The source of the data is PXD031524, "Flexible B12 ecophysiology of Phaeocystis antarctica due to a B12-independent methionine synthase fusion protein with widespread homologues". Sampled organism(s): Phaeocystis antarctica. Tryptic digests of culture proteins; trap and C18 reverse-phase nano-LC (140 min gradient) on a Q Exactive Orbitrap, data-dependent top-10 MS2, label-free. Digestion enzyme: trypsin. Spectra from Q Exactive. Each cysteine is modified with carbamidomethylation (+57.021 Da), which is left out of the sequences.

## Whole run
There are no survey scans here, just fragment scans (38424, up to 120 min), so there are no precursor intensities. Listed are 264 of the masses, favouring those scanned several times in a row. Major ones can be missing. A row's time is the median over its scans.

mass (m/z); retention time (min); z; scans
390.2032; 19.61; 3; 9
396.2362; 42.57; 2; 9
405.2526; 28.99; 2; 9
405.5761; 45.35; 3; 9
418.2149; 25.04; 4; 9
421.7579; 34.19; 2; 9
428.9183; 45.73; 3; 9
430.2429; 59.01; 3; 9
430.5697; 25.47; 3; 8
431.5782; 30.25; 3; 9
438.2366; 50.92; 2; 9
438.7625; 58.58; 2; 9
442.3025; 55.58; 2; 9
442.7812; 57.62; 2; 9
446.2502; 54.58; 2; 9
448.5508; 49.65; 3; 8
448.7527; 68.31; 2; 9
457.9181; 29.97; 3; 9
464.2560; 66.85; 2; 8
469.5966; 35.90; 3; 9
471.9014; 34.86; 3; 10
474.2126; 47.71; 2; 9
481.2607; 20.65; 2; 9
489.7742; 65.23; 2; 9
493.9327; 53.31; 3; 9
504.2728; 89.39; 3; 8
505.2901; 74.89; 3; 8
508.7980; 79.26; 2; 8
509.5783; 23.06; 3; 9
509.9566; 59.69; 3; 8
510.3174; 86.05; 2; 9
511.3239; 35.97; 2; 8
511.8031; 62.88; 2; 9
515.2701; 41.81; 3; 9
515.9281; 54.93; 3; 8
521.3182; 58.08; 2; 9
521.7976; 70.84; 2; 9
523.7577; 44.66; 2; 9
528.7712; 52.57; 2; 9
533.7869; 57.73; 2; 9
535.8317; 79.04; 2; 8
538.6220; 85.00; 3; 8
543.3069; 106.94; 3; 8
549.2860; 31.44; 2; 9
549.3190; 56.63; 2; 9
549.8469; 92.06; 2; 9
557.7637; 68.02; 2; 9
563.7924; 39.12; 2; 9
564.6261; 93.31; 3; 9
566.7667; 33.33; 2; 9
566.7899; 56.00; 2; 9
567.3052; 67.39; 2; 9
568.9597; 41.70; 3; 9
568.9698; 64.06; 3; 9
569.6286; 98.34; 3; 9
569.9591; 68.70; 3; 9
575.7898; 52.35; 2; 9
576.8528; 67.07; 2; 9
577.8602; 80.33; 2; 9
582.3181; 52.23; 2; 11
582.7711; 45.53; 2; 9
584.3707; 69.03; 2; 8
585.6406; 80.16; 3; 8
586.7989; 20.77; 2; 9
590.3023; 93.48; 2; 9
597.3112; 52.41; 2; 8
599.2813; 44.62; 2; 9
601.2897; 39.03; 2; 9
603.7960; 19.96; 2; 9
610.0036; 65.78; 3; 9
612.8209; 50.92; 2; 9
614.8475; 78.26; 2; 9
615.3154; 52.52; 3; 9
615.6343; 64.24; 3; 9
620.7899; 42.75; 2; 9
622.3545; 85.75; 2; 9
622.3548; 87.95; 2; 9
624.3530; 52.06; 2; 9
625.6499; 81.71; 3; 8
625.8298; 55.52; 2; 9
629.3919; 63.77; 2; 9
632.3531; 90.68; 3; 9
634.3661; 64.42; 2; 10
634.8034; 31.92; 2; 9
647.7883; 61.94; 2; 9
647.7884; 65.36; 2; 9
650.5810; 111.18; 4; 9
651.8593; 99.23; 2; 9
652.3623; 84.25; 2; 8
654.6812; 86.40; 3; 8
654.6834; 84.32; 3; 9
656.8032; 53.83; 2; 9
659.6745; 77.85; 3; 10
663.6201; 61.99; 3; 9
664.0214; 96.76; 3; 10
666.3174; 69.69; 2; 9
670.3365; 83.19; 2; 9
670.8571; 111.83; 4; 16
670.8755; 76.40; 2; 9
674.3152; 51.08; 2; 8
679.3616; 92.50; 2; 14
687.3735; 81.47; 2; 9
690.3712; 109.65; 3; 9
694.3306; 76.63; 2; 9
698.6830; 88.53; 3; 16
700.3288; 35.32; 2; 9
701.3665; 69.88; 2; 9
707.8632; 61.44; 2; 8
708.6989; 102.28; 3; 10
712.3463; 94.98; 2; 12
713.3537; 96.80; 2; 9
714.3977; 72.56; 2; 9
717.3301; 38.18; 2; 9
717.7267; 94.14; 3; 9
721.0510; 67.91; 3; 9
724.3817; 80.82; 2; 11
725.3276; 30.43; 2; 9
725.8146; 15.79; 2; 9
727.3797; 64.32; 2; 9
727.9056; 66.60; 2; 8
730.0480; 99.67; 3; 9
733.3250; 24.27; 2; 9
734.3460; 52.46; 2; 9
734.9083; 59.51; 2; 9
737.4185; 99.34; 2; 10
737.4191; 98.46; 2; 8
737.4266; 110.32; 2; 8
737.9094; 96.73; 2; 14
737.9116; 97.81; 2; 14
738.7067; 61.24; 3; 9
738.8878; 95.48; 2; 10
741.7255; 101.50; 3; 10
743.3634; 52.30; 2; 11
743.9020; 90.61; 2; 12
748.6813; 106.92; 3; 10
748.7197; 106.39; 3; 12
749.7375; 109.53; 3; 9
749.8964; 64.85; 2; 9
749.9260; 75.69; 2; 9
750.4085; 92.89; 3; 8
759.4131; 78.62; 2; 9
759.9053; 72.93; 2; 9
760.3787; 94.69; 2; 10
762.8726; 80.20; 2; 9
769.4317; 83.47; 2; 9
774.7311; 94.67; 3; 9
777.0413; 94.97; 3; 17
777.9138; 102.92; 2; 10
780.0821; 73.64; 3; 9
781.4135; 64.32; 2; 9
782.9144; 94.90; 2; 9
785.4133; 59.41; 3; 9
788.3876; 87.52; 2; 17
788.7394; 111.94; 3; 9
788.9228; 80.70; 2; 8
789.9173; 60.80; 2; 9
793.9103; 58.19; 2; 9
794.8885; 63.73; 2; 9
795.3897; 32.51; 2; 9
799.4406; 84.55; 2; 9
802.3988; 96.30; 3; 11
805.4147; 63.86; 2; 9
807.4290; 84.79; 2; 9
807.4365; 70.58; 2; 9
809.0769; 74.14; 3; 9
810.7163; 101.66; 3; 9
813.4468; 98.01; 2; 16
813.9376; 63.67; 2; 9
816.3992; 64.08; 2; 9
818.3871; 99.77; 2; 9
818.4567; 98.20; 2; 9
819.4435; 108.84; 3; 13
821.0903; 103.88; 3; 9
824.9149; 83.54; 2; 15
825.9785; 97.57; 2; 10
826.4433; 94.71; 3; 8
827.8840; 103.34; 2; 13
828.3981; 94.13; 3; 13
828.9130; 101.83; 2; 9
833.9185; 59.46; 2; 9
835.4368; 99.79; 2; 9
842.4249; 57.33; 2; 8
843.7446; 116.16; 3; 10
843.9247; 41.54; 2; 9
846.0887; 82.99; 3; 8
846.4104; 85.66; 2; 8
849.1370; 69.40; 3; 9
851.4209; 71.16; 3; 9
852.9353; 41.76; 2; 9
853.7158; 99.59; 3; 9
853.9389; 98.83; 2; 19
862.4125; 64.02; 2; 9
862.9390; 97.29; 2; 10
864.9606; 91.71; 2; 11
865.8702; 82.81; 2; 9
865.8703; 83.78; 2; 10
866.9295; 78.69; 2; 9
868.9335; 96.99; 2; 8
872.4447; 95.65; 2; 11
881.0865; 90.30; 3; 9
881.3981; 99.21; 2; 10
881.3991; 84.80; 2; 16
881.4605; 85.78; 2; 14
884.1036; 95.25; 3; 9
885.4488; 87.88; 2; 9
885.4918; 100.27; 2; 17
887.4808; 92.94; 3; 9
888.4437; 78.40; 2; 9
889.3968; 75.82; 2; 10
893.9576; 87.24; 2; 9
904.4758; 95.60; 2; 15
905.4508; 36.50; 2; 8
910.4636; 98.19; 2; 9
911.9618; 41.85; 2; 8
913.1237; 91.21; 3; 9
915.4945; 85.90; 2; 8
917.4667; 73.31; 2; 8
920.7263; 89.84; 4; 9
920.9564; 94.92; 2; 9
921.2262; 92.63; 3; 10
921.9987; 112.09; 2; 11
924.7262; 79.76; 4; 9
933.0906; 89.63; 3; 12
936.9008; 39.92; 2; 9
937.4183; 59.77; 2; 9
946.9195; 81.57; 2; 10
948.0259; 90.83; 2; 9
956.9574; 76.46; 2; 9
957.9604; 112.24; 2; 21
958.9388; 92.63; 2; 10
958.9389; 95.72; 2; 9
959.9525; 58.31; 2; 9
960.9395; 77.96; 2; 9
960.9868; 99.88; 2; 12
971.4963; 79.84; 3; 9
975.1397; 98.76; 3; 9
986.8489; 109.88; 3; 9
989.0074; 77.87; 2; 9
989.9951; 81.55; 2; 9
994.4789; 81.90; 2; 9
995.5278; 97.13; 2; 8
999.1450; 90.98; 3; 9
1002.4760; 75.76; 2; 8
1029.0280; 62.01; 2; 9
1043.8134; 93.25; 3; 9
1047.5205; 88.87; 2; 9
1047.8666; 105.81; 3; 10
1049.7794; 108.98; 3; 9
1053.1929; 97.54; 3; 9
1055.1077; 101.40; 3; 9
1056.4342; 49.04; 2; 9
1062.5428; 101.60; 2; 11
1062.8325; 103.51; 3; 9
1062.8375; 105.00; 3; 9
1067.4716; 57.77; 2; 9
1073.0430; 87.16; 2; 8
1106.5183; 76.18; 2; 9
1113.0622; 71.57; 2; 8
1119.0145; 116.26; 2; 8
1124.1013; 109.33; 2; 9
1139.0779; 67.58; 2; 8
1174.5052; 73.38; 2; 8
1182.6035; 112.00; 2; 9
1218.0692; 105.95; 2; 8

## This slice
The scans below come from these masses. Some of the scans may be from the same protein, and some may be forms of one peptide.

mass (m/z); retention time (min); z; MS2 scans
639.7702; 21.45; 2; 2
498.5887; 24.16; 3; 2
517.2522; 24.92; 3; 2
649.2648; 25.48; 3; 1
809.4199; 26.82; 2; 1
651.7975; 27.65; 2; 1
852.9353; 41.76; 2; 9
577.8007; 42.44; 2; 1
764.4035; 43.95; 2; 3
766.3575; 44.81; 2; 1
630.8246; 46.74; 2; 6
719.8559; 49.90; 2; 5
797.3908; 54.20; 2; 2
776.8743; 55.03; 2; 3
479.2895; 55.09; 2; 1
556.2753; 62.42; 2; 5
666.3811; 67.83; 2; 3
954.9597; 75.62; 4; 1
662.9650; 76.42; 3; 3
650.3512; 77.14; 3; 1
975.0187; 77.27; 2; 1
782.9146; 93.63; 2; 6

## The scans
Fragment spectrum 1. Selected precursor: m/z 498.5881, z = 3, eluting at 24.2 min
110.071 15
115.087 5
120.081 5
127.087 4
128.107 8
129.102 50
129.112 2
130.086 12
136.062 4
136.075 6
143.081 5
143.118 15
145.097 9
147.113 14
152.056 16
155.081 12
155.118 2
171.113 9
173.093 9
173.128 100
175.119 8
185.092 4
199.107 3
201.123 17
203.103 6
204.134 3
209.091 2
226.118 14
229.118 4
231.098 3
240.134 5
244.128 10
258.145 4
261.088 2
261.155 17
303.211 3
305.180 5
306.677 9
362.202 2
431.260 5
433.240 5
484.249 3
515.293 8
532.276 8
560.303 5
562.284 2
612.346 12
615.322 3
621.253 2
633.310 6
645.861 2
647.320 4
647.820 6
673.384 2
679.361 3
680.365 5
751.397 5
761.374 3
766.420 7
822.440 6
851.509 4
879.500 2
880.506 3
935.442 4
Identified fragments: 147.113 -> y(1) | 261.155 -> y(2) | 431.260 -> y(4) | 560.303 -> y(5) | 673.384 -> y(6) | 935.442 -> y(8) | 532.276 -> y(9)^2+ | 647.320 -> y(11)^2+ | 201.123 -> b(2) | 129.102 -> y(1)-H2O | 130.086 -> y(1)-NH3 | 244.128 -> y(2)-NH3 | 615.322 -> y(11)-CH4SO^2+ | 173.128 -> a(2) | 647.820 -> y(11)^2+ 13C
Potential peptides:
1. TVTEKDM[Oxidation]IEAVNK, confident

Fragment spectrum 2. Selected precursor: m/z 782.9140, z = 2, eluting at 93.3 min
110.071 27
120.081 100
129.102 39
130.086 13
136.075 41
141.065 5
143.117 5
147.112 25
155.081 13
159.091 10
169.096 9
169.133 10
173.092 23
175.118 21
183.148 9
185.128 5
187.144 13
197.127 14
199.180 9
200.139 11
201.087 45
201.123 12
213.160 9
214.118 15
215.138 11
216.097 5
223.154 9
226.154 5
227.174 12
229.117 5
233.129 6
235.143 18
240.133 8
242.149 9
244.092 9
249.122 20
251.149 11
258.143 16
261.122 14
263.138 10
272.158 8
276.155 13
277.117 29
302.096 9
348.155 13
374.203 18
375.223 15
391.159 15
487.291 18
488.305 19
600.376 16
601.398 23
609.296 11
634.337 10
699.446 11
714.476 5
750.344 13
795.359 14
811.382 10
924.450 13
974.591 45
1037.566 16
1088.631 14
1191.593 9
Identified fragments: 147.112 -> y(1) | 276.155 -> y(2) | 811.382 -> y(7) | 302.096 -> b(3) | 129.102 -> y(1)-H2O | 130.086 -> y(1)-NH3 | 258.143 -> y(2)-H2O | 136.075 -> Y immonium
Potential peptides:
1. EGDLILLSEYVGEK, fairly confident

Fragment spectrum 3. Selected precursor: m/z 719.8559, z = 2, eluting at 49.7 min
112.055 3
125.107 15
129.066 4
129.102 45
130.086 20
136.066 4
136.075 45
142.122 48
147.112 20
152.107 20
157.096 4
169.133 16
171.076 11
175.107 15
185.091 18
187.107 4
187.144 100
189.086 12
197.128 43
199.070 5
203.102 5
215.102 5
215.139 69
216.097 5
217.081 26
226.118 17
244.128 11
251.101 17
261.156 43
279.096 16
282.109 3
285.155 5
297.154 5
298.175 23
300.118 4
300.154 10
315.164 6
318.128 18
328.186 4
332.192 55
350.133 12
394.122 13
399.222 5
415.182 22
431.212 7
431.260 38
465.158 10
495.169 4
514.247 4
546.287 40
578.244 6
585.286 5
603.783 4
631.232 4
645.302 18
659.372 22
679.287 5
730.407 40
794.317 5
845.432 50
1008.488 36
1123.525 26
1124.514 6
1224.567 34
Identified fragments: 147.112 -> y(1) | 261.156 -> y(2) | 332.192 -> y(3) | 431.260 -> y(4) | 546.287 -> y(5) | 659.372 -> y(6) | 730.407 -> y(7) | 845.432 -> y(8) | 1008.488 -> y(9) | 1123.525 -> y(10) | 1224.567 -> y(11) | 215.139 -> b(2) | 431.212 -> b(4) | 129.102 -> y(1)-H2O | 130.086 -> y(1)-NH3 | 244.128 -> y(2)-NH3 | 315.164 -> y(3)-NH3 | 603.783 -> y(11)-H2O^2+ | 197.128 -> b(2)-H2O | 298.175 -> b(3)-H2O | 187.144 -> a(2) | 175.107 -> internal TT-CO | 185.091 -> internal TT-H2O | 187.107 -> internal DV-CO | 189.086 -> internal TD-CO | 199.070 -> internal TD-H2O | 203.102 -> internal TT | 215.102 -> internal DV | 217.081 -> internal TD | 251.101 -> internal DY-CO | 279.096 -> internal DY | 285.155 -> internal VAN | 300.118 -> internal TTD-H2O | 300.154 -> internal DAL | 318.128 -> internal TTD | 328.186 -> internal LDV | 350.133 -> internal YDA | 394.122 -> internal DYD | 399.222 -> internal ALDV | 415.182 -> internal DALD | 465.158 -> internal DYDA | 495.169 -> internal TDYD | 136.075 -> Y immonium
Potential peptides:
1. LTTDYDALDVANK, confident

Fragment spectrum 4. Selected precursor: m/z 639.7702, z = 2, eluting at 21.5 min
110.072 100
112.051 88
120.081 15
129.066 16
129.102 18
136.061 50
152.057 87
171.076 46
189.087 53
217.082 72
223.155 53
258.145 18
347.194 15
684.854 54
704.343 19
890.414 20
Identified fragments: 347.194 -> y(3) | 704.343 -> y(6) | 890.414 -> y(8) | 217.082 -> b(2) | 129.102 -> y(1)-H2O | 258.145 -> y(2)-H2O | 189.087 -> a(2)
Potential peptides:
1. TDGDGEIDEAEK, fairly confident

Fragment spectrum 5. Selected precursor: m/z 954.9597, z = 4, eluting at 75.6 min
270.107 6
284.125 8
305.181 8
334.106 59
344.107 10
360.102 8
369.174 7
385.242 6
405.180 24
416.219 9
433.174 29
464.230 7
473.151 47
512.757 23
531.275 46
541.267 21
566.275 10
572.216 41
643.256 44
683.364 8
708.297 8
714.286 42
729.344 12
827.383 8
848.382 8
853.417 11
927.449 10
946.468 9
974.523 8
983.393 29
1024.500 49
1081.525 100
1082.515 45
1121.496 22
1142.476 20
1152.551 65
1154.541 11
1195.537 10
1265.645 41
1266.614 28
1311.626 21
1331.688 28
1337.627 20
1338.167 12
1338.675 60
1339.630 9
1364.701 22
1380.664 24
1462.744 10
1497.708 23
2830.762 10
Identified fragments: 305.181 -> y(3) | 531.275 -> y(5) | 927.449 -> y(9) | 464.230 -> y(9)^2+ | 1024.500 -> y(10) | 512.757 -> y(10)^2+ | 1081.525 -> y(11) | 541.267 -> y(11)^2+ | 1152.551 -> y(12) | 1265.645 -> y(13) | 1364.701 -> y(14) | 1338.167 -> y(27)^2+ | 334.106 -> b(3) | 433.174 -> b(4) | 848.382 -> b(9) | 1142.476 -> b(11) | 416.219 -> y(4)-H2O | 270.107 -> b(3)-CH4SO | 369.174 -> b(4)-CH4SO | 405.180 -> a(4) | 284.125 -> internal PAD
Potential peptides:
1. M[Oxidation]ADVTSGGLFM[Oxidation]PADSTEKPSEGLVVLAGPGTTHPETGK, fairly confident

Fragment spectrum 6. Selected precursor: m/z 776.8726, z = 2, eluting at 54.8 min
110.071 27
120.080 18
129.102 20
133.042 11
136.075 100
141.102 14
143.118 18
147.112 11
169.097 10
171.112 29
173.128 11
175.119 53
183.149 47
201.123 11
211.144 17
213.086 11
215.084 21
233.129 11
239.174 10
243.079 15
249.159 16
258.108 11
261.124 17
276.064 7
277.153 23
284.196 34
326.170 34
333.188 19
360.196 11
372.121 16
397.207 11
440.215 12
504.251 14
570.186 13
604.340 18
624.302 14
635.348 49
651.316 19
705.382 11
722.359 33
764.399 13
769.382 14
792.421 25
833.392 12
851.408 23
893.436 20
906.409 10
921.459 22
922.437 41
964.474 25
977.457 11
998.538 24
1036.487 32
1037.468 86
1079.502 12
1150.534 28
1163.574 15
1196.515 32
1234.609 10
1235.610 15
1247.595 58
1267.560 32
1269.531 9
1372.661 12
Identified fragments: 175.119 -> y(1) | 360.196 -> y(3) | 504.251 -> y(5) | 651.316 -> y(6) | 722.359 -> y(7) | 851.408 -> y(8) | 922.437 -> y(9) | 1037.468 -> y(10) | 1150.534 -> y(11) | 1247.595 -> y(12) | 624.302 -> y(12)^2+ | 833.392 -> y(8)-H2O | 326.170 -> internal PID | 397.207 -> internal PIDA | 120.080 -> F immonium | 136.075 -> Y immonium
Potential peptides:
1. AAYPIDAEAFGSGQR, confident
Looks chimeric with: GLLACDESTGTIGTR, 2+, precursor 775.88. Ions: 171.112 -> b(2) | 284.196 -> b(3) | 333.188 -> y(3) | 604.340 -> y(6) | 705.382 -> y(7) | 792.421 -> y(8) | 921.459 -> y(9) | 1036.487 -> y(10) | 1196.515 -> y(11) | 1267.560 -> y(12)

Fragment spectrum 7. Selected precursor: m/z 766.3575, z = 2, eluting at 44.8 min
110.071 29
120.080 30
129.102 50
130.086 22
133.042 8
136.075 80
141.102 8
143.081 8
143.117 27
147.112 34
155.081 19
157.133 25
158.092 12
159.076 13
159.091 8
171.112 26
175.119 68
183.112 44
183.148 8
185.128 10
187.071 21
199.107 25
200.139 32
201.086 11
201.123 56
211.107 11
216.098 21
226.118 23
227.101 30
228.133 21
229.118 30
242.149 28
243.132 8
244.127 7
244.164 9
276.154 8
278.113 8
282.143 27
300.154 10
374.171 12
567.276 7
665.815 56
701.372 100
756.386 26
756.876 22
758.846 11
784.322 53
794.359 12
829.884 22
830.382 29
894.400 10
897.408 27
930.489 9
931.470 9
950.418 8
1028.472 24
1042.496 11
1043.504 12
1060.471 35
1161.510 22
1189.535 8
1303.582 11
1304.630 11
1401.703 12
Identified fragments: 147.112 -> y(1) | 276.154 -> y(2) | 567.276 -> y(5) | 784.322 -> y(7) | 897.408 -> y(8) | 1060.471 -> y(9) | 1161.510 -> y(10) | 1303.582 -> y(12) | 229.118 -> b(2) | 300.154 -> b(3) | 129.102 -> y(1)-H2O | 130.086 -> y(1)-NH3 | 211.107 -> b(2)-H2O | 282.143 -> b(3)-H2O | 201.123 -> a(2) | 226.118 -> internal AAT-H2O | 242.149 -> internal VAA | 244.127 -> internal AAT | 133.042 -> C(cam) immonium | 136.075 -> Y immonium
Potential peptides:
1. EVAATYIGCYGAEK, confident

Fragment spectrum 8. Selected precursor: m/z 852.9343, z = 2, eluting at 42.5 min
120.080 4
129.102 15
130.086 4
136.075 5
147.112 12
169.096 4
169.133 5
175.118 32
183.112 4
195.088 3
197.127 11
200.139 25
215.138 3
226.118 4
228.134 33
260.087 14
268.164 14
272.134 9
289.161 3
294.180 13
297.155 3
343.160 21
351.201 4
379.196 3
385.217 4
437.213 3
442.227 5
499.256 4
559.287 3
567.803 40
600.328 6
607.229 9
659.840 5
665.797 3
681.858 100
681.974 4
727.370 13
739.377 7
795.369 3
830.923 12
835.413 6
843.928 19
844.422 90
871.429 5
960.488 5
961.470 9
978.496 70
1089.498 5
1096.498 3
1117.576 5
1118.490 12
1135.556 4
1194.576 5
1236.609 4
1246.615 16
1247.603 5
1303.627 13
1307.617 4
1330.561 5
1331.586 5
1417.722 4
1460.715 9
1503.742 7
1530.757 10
Identified fragments: 175.118 -> y(1) | 289.161 -> y(2) | 978.496 -> y(8) | 567.803 -> y(9)^2+ | 681.858 -> y(11)^2+ | 739.377 -> y(12)^2+ | 228.134 -> b(2) | 343.160 -> b(3) | 442.227 -> b(4) | 727.370 -> b(6) | 1303.627 -> b(11) | 1530.757 -> b(13) | 272.134 -> y(2)-NH3 | 385.217 -> y(3)-NH3 | 499.256 -> y(4)-NH3 | 960.488 -> y(8)-H2O | 961.470 -> y(8)-NH3 | 1117.576 -> y(9)-NH3 | 559.287 -> y(9)-NH3^2+ | 1246.615 -> y(10)-NH3 | 1460.715 -> y(12)-NH3 | 200.139 -> a(2) | 843.928 -> precursor-H2O^2+ | 844.422 -> precursor-NH3^2+ | 136.075 -> Y immonium
Potential peptides:
1. NLDVERPTYTNLNR, confident

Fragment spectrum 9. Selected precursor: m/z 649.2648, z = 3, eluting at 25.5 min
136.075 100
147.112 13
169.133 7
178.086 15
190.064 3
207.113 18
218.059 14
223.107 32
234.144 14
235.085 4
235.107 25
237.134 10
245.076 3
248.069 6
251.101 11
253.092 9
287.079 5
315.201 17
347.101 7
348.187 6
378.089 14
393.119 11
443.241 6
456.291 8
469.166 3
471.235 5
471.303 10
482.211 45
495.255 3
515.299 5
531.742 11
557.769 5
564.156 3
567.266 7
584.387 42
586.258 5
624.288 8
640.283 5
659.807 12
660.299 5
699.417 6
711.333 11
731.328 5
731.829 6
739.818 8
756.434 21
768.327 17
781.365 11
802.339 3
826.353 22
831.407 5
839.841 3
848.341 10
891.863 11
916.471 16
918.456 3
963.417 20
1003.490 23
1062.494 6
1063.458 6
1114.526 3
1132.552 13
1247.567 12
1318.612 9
Identified fragments: 147.112 -> y(1) | 315.201 -> y(3) | 471.303 -> y(4) | 584.387 -> y(5) | 699.417 -> y(6) | 756.434 -> y(7) | 916.471 -> y(8) | 1003.490 -> y(9) | 1132.552 -> y(10) | 1247.567 -> y(11) | 624.288 -> y(11)^2+ | 1318.612 -> y(12) | 659.807 -> y(12)^2+ | 739.818 -> y(13)^2+ | 768.327 -> y(14)^2+ | 848.341 -> y(15)^2+ | 891.863 -> y(16)^2+ | 251.101 -> b(2) | 1114.526 -> y(10)-H2O | 557.769 -> y(10)-H2O^2+ | 839.841 -> y(15)-NH3^2+ | 393.119 -> b(3)-H2O | 223.107 -> a(2) | 190.064 -> internal CG-CO | 218.059 -> internal CG | 245.076 -> internal DE | 248.069 -> internal SC | 347.101 -> internal CAD | 378.089 -> internal CGC | 136.075 -> Y immonium
Potential peptides:
1. YSCGCADESCGDLRPAK, confident

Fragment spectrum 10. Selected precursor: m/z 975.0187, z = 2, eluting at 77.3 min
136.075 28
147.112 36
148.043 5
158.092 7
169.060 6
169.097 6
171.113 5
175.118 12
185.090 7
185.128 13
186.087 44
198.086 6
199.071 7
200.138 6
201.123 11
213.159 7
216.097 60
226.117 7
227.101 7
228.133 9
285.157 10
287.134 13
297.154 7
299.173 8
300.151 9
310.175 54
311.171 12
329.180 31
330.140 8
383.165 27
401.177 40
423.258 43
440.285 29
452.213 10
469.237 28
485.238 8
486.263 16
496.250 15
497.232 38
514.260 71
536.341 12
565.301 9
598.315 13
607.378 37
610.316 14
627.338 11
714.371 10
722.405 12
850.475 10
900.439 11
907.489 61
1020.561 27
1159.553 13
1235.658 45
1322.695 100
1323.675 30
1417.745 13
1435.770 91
Identified fragments: 147.112 -> y(1) | 310.175 -> y(2) | 423.258 -> y(3) | 536.341 -> y(4) | 607.378 -> y(5) | 722.405 -> y(6) | 907.489 -> y(8) | 1020.561 -> y(9) | 1235.658 -> y(11) | 1322.695 -> y(12) | 1435.770 -> y(13) | 186.087 -> b(2) | 287.134 -> b(3) | 401.177 -> b(4) | 514.260 -> b(5) | 627.338 -> b(6) | 714.371 -> b(7) | 169.060 -> b(2)-NH3 | 383.165 -> b(4)-H2O | 496.250 -> b(5)-H2O | 497.232 -> b(5)-NH3 | 610.316 -> b(6)-NH3 | 158.092 -> a(2) | 486.263 -> a(5) | 171.113 -> internal LG | 185.128 -> internal AI | 198.086 -> internal NT-H2O | 200.138 -> internal NI-CO | 201.123 -> internal LS | 216.097 -> internal NT | 228.133 -> internal NI | 299.173 -> internal QLG | 311.171 -> internal TNI-H2O | 329.180 -> internal TNI | 330.140 -> internal NTN | 136.075 -> Y immonium
Potential peptides:
1. ANTNILSSQLGQDAIIYK, confident

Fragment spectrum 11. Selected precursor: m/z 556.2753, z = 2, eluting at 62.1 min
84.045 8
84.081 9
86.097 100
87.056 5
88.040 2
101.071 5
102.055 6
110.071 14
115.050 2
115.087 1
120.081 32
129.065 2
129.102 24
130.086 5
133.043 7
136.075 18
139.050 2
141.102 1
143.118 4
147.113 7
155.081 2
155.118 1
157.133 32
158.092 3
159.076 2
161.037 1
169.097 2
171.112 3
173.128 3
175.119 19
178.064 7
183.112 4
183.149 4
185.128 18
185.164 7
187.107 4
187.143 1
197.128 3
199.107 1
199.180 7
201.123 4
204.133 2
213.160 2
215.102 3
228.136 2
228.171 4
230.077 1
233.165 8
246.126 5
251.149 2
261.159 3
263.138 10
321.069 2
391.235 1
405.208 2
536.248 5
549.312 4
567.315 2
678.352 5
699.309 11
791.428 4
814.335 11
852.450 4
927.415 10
Identified fragments: 175.119 -> y(1) | 405.208 -> y(3) | 536.248 -> y(4) | 699.309 -> y(5) | 814.335 -> y(6) | 927.415 -> y(7) | 185.128 -> b(2) | 158.092 -> y(1)-NH3 | 157.133 -> a(2) | 84.045 -> E-H2O immonium | 86.097 -> L/I immonium | 88.040 -> D immonium | 102.055 -> E immonium | 136.075 -> Y immonium
Potential peptides:
1. ALLDYMTER, confident

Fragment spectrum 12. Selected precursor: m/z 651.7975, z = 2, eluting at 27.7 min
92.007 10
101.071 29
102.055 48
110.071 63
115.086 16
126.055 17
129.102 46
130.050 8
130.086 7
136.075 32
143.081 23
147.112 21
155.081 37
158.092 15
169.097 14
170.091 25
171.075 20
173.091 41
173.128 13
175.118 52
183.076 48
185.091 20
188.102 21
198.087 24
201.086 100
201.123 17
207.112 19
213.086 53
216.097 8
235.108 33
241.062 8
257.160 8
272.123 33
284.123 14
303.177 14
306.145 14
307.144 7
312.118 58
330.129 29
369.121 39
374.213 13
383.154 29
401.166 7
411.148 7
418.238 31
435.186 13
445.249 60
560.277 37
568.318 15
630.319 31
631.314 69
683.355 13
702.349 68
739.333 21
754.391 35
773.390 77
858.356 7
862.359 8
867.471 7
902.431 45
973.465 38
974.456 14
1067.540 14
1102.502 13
Identified fragments: 175.118 -> y(1) | 303.177 -> y(3) | 374.213 -> y(4) | 445.249 -> y(5) | 560.277 -> y(6) | 631.314 -> y(7) | 702.349 -> y(8) | 773.390 -> y(9) | 902.431 -> y(10) | 973.465 -> y(11) | 1102.502 -> y(12) | 201.086 -> b(2) | 330.129 -> b(3) | 401.166 -> b(4) | 158.092 -> y(1)-NH3 | 183.076 -> b(2)-H2O | 312.118 -> b(3)-H2O | 383.154 -> b(4)-H2O | 102.055 -> a(1) | 173.091 -> a(2) | 115.086 -> internal AA-CO | 143.081 -> internal AA | 272.123 -> internal AEA
Potential peptides:
1. EAEAEAAADAAAGR, confident
Looks chimeric with: YAAEIAHNVSAR, 2+, precursor 651.33. Ions: 235.108 -> b(2) | 306.145 -> b(3) | 435.186 -> b(4) | 683.355 -> y(6) | 754.391 -> y(7)

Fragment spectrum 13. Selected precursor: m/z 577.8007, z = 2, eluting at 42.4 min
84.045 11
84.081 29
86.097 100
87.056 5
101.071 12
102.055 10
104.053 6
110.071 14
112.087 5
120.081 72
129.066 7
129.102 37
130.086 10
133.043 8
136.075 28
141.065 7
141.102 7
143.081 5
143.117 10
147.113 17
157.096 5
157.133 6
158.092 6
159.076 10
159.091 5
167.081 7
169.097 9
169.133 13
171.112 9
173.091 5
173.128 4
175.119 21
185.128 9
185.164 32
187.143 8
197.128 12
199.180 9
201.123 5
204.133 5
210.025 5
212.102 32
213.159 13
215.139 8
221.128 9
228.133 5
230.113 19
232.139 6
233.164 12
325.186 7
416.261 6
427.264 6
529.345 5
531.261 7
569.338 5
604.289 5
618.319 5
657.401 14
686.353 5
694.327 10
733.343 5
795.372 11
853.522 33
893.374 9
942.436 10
Identified fragments: 175.119 -> y(1) | 232.139 -> y(2) | 531.261 -> y(5) | 694.327 -> y(6) | 795.372 -> y(7) | 942.436 -> y(8) | 213.159 -> b(2) | 158.092 -> y(1)-NH3 | 185.164 -> a(2) | 86.097 -> L/I immonium | 87.056 -> N immonium | 112.087 -> R-NH3 immonium | 120.081 -> F immonium | 136.075 -> Y immonium
Potential peptides:
1. VLFTYNNAGR, confident

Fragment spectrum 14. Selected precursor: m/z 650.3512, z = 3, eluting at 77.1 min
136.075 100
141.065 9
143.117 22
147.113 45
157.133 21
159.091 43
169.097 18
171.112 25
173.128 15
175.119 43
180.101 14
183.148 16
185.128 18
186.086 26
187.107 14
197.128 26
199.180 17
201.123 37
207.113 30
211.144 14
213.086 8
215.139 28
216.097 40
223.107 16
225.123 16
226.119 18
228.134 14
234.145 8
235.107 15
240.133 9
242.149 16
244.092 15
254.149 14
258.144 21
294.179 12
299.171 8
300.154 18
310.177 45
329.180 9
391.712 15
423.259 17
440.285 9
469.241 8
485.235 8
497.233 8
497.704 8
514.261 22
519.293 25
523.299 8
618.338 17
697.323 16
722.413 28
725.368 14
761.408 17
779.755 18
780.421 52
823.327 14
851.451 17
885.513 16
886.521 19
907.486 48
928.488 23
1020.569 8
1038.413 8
Same neutral mass as scan 10, at another charge and at about the same time. Recurring here: that scan's b(2), b(5), y(1), y(2), y(3), y(6), y(8) and y(9).
Identified fragments: 147.113 -> y(1) | 310.177 -> y(2) | 423.259 -> y(3) | 722.413 -> y(6) | 907.486 -> y(8) | 1020.569 -> y(9) | 618.338 -> y(11)^2+ | 186.086 -> b(2) | 514.261 -> b(5) | 497.233 -> b(5)-NH3 | 299.171 -> internal QLG | 300.154 -> internal DAI | 329.180 -> internal TNI | 136.075 -> Y immonium
Potential peptides:
1. ANTNILSSQLGQDAIIYK, confident

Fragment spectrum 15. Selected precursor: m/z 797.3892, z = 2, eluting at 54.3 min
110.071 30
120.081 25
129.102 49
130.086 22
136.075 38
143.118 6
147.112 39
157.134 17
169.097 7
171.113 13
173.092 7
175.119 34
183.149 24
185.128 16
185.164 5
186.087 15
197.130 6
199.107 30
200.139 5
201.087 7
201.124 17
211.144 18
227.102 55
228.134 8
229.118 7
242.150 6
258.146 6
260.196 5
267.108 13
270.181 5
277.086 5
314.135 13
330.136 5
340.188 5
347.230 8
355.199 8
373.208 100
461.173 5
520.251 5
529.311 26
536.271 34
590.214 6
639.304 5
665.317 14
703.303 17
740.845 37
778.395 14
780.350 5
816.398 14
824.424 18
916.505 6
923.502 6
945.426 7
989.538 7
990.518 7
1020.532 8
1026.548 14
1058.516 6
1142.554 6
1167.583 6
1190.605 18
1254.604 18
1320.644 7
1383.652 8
Identified fragments: 147.112 -> y(1) | 373.208 -> y(3) | 536.271 -> y(4) | 665.317 -> y(5) | 778.395 -> y(6) | 1020.532 -> y(8) | 1167.583 -> y(9) | 1254.604 -> y(10) | 1383.652 -> y(11) | 740.845 -> y(12)^2+ | 211.144 -> b(2) | 340.188 -> b(3) | 703.303 -> b(6) | 1058.516 -> b(9) | 129.102 -> y(1)-H2O | 130.086 -> y(1)-NH3 | 258.146 -> y(2)-H2O | 355.199 -> y(3)-H2O | 1190.605 -> y(10)-CH4SO | 639.304 -> b(6)-CH4SO | 183.149 -> a(2) | 199.107 -> internal PE-CO | 227.102 -> internal PE | 277.086 -> internal M[Oxidation]E | 314.135 -> internal PES | 461.173 -> internal PESM[Oxidation] | 590.214 -> internal PESM[Oxidation]E | 136.075 -> Y immonium
Potential peptides:
1. LPESM[Oxidation]ELIEYPEK, confident

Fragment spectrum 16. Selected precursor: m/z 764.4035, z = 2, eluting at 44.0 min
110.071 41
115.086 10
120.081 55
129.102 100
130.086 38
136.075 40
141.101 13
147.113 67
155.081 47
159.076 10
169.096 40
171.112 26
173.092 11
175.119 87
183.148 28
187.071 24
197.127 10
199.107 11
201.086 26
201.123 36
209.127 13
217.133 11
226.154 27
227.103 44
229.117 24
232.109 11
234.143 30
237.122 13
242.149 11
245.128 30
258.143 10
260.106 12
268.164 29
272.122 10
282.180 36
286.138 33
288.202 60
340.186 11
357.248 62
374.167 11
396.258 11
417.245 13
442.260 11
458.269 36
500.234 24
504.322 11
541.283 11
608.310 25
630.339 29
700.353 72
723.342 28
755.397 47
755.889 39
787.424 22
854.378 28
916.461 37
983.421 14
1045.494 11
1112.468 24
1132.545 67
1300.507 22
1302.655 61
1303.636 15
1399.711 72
Identified fragments: 175.119 -> y(1) | 288.202 -> y(2) | 417.245 -> y(3) | 787.424 -> y(6) | 916.461 -> y(7) | 1132.545 -> y(9) | 1302.655 -> y(11) | 1399.711 -> y(12) | 700.353 -> y(12)^2+ | 226.154 -> b(2) | 396.258 -> b(4) | 209.127 -> b(2)-NH3 | 755.397 -> precursor-H2O^2+ | 755.889 -> precursor-NH3^2+ | 258.143 -> internal GLS | 268.164 -> internal PGL | 500.234 -> internal EEQI
Potential peptides:
1. KPGLSEEQIEEIR, confident

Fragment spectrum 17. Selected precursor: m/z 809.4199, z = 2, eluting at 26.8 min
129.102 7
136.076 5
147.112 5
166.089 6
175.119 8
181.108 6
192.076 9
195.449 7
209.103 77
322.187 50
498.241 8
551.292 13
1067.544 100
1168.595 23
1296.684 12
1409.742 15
Identified fragments: 175.119 -> y(1) | 1067.544 -> y(11) | 1168.595 -> y(12) | 1409.742 -> y(14) | 209.103 -> b(2) | 322.187 -> b(3) | 551.292 -> b(5) | 181.108 -> a(2)
Potential peptides:
1. AHLQTPPPASTEGVGR, fairly confident

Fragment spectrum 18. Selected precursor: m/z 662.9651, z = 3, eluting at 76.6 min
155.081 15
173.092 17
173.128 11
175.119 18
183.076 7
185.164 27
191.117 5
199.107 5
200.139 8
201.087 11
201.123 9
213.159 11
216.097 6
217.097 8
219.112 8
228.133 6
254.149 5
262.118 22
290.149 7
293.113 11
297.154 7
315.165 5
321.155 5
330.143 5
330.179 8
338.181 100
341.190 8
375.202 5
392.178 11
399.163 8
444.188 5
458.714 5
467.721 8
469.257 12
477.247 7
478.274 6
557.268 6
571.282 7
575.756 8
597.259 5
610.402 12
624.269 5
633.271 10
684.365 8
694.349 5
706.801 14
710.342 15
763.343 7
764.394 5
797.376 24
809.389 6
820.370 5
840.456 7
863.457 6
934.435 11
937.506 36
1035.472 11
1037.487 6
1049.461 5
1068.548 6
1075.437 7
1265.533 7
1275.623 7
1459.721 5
Identified fragments: 175.119 -> y(1) | 338.181 -> y(2) | 710.342 -> y(6) | 797.376 -> y(7) | 934.435 -> y(8) | 467.721 -> y(8)^2+ | 1049.461 -> y(9) | 575.756 -> y(10)^2+ | 1265.533 -> y(11) | 633.271 -> y(11)^2+ | 706.801 -> y(12)^2+ | 763.343 -> y(13)^2+ | 820.370 -> y(14)^2+ | 201.087 -> b(2) | 321.155 -> y(2)-NH3 | 458.714 -> y(8)-H2O^2+ | 624.269 -> y(11)-H2O^2+ | 183.076 -> b(2)-H2O | 330.143 -> b(3)-H2O | 444.188 -> b(4)-H2O | 557.268 -> b(5)-H2O | 173.092 -> a(2) | 173.128 -> internal SI-CO | 191.117 -> internal AF-CO | 200.139 -> internal NL-CO | 201.123 -> internal SI | 219.112 -> internal AF | 228.133 -> internal NL | 262.118 -> internal FN | 375.202 -> internal FNL | 392.178 -> internal IDY
Potential peptides:
1. EAFNLFDTDHSGSIDYR, confident

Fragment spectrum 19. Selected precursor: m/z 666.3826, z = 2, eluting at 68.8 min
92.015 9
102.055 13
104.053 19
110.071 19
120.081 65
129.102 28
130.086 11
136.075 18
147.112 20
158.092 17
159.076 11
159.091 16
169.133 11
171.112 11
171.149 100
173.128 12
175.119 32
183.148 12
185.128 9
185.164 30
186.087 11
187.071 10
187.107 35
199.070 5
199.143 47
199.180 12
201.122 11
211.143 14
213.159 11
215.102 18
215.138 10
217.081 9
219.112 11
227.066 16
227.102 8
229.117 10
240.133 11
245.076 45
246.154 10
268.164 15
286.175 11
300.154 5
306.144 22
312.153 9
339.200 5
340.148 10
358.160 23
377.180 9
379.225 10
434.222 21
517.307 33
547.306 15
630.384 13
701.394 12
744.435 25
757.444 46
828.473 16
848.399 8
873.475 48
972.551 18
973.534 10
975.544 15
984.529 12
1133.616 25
Identified fragments: 147.112 -> y(1) | 434.222 -> y(4) | 547.306 -> y(5) | 757.444 -> y(7) | 379.225 -> y(7)^2+ | 828.473 -> y(8) | 975.544 -> y(9) | 1133.616 -> y(11) | 199.143 -> b(2) | 286.175 -> b(3) | 129.102 -> y(1)-H2O | 130.086 -> y(1)-NH3 | 268.164 -> b(3)-H2O | 339.200 -> b(4)-H2O | 171.149 -> a(2) | 306.144 -> internal SAF | 377.180 -> internal SAFA | 102.055 -> E immonium | 120.081 -> F immonium
Potential peptides:
1. VVSAFAPIISAEK, confident

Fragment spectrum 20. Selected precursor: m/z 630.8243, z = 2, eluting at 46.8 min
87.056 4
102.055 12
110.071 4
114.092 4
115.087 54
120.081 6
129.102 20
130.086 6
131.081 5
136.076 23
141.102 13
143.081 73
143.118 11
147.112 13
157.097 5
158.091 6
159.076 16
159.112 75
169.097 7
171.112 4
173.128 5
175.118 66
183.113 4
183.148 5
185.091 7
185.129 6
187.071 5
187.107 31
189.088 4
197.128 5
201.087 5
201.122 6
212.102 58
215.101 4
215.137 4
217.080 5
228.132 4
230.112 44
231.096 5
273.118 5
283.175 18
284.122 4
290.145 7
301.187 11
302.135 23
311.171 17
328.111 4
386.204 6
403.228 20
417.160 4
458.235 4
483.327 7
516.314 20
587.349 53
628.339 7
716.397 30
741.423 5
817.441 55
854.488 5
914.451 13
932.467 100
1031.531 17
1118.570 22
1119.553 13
Identified fragments: 175.118 -> y(1) | 290.145 -> y(2) | 403.228 -> y(3) | 516.314 -> y(4) | 587.349 -> y(5) | 716.397 -> y(6) | 817.441 -> y(7) | 932.467 -> y(8) | 1031.531 -> y(9) | 1118.570 -> y(10) | 143.081 -> b(2) | 230.112 -> b(3) | 158.091 -> y(1)-NH3 | 273.118 -> y(2)-NH3 | 386.204 -> y(3)-NH3 | 914.451 -> y(8)-H2O | 212.102 -> b(3)-H2O | 311.171 -> b(4)-H2O | 115.087 -> a(2) | 131.081 -> internal AS-CO | 159.076 -> internal AS | 159.112 -> internal SV-CO | 169.097 -> internal SV-H2O | 185.129 -> internal AI | 187.107 -> internal SV | 189.088 -> internal DT-CO | 201.087 -> internal EA | 215.101 -> internal VD | 217.080 -> internal DT | 231.096 -> internal TE | 284.122 -> internal SVD-H2O | 302.135 -> internal SVD | 417.160 -> internal DTEA | 102.055 -> E immonium
Potential peptides:
1. AASVDTEAILDR, confident

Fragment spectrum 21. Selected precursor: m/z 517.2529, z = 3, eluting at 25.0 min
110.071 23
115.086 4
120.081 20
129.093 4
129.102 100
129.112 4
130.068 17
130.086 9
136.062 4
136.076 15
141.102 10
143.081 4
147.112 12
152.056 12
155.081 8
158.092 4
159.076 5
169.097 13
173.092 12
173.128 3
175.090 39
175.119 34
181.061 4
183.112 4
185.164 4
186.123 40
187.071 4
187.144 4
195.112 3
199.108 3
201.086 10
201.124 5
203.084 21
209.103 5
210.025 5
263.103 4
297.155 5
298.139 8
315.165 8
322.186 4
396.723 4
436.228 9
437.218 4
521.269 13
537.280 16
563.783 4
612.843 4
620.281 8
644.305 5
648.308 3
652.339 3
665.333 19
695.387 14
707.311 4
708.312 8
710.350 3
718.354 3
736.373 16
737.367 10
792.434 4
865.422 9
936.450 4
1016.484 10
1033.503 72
Identified fragments: 175.119 -> y(1) | 322.186 -> y(2) | 436.228 -> y(3) | 537.280 -> y(4) | 665.333 -> y(5) | 736.373 -> y(6) | 865.422 -> y(7) | 936.450 -> y(8) | 1033.503 -> y(9) | 203.084 -> b(2) | 158.092 -> y(1)-NH3 | 648.308 -> y(5)-NH3 | 718.354 -> y(6)-H2O | 1016.484 -> y(9)-NH3 | 175.090 -> a(2) | 297.155 -> internal EGK-H2O | 298.139 -> internal PAE | 315.165 -> internal EGK | 120.081 -> F immonium | 129.112 -> R immonium
Potential peptides:
1. MAEGKPAEAQTNFR, confident

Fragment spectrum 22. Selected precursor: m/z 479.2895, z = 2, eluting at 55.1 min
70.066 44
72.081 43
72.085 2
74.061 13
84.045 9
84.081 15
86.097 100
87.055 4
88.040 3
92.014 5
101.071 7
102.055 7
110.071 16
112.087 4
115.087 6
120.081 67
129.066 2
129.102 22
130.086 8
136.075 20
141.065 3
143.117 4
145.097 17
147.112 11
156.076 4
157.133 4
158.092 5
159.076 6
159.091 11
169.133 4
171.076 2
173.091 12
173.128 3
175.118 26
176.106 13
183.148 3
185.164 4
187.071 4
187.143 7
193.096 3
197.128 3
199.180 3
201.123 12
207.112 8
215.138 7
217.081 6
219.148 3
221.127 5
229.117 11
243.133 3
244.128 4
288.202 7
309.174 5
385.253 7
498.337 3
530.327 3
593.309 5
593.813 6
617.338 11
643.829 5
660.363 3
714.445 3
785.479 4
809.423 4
Identified fragments: 175.118 -> y(1) | 288.202 -> y(2) | 530.327 -> y(4) | 714.445 -> y(6) | 785.479 -> y(7) | 173.091 -> b(2) | 244.128 -> b(3) | 158.092 -> y(1)-NH3 | 74.061 -> a(1) | 145.097 -> a(2) | 84.045 -> E-H2O immonium | 86.097 -> L/I immonium | 102.055 -> E immonium | 112.087 -> R-NH3 immonium
Potential peptides:
1. TAAAIELLR, confident

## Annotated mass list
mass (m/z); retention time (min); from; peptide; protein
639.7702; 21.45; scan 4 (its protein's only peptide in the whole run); TDGDGEIDEAEK; Zinc transporter (A0A7S0HIH8) (rests on one peptide)
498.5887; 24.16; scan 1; TVTEKDM[Oxidation]IEAVNK; AAA+ ATPase domain-containing protein (A0A7S0EFG5)
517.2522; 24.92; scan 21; MAEGKPAEAQTNFR; RRM domain-containing protein (A0A7S0EJT3)
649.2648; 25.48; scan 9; YSCGCADESCGDLRPAK; Uncharacterized protein (A0A7S0HZF2)
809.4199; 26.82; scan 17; AHLQTPPPASTEGVGR; Uncharacterized protein (A0A7S0E6N5)
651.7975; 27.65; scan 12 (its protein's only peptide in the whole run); EAEAEAAADAAAGR; Uncharacterized protein (A0A7S0EFQ6) (rests on one peptide)
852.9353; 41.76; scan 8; NLDVERPTYTNLNR; Tubulin alpha chain (A0A7S0E048)
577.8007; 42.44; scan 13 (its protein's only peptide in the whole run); VLFTYNNAGR; RRM domain-containing protein (A0A7S0HP54) (rests on one peptide)
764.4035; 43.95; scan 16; KPGLSEEQIEEIR; EF-hand domain-containing protein (A0A7S0I581)
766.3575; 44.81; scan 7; EVAATYIGCYGAEK; Uncharacterized protein (A0A7S0HZF2)
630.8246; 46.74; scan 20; AASVDTEAILDR; Peptidase M41 domain-containing protein (A0A7S0F2N5)
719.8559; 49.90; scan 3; LTTDYDALDVANK; Large ribosomal subunit protein uL23 N-terminal domain-containing protein (A0A7S0E9A1)
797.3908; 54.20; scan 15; LPESM[Oxidation]ELIEYPEK; RRM domain-containing protein (A0A7S0EJT3)
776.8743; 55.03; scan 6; AAYPIDAEAFGSGQR; RRM domain-containing protein (A0A7S0EJT3)
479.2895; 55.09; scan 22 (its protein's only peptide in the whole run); TAAAIELLR; RNA helicase (A0A7S0NDT3) (rests on one peptide)
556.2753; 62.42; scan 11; ALLDYMTER; Peptidase M41 domain-containing protein (A0A7S0F2N5)
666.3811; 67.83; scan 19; VVSAFAPIISAEK; Tubulin alpha chain (A0A7S0E048)
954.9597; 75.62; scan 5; M[Oxidation]ADVTSGGLFM[Oxidation]PADSTEKPSEGLVVLAGPGTTHPETGK; 20 kDa chaperonin, chloroplastic (A0A7S0E8L6)
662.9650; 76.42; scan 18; EAFNLFDTDHSGSIDYR; EF-hand domain-containing protein (A0A7S0I581)
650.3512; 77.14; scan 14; ANTNILSSQLGQDAIIYK; Uncharacterized protein (A0A7S0HFC4)
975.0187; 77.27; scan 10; ANTNILSSQLGQDAIIYK; Uncharacterized protein (A0A7S0HFC4)
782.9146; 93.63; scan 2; EGDLILLSEYVGEK; 20 kDa chaperonin, chloroplastic (A0A7S0E8L6)

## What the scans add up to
- Scans 2 and 5: 2 peptides of 20 kDa chaperonin, chloroplastic (PANT1444_LOCUS5317, A0A7S0E8L6). These scans cover residues 61-98 and 106-119 of its 240 residues.
- Scans 6, 15 and 21: 3 peptides of RRM domain-containing protein (PANT1444_LOCUS9692, A0A7S0EJT3). These scans cover residues 88-102, 122-134 and 139-152 of its 277 residues.
- Scans 7 and 9: 2 peptides of Uncharacterized protein (PANT1444_LOCUS18593, A0A7S0HZF2). These scans cover residues 39-52 and 122-138 of its 165 residues.
- Scans 8 and 19: 2 peptides of Tubulin alpha chain (PANT1444_LOCUS2143, A0A7S0E048). These scans cover residues 216-229 and 268-280 of its 340 residues.
- Scans 11 and 20: 2 peptides of Peptidase M41 domain-containing protein (PANT1444_LOCUS16446, A0A7S0F2N5). These scans cover residues 61-72 and 94-102 of its 133 residues.
- Scans 16 and 18: 2 peptides of EF-hand domain-containing protein (PANT1444_LOCUS20961, A0A7S0I581). These scans cover residues 22-51 of its 183 residues.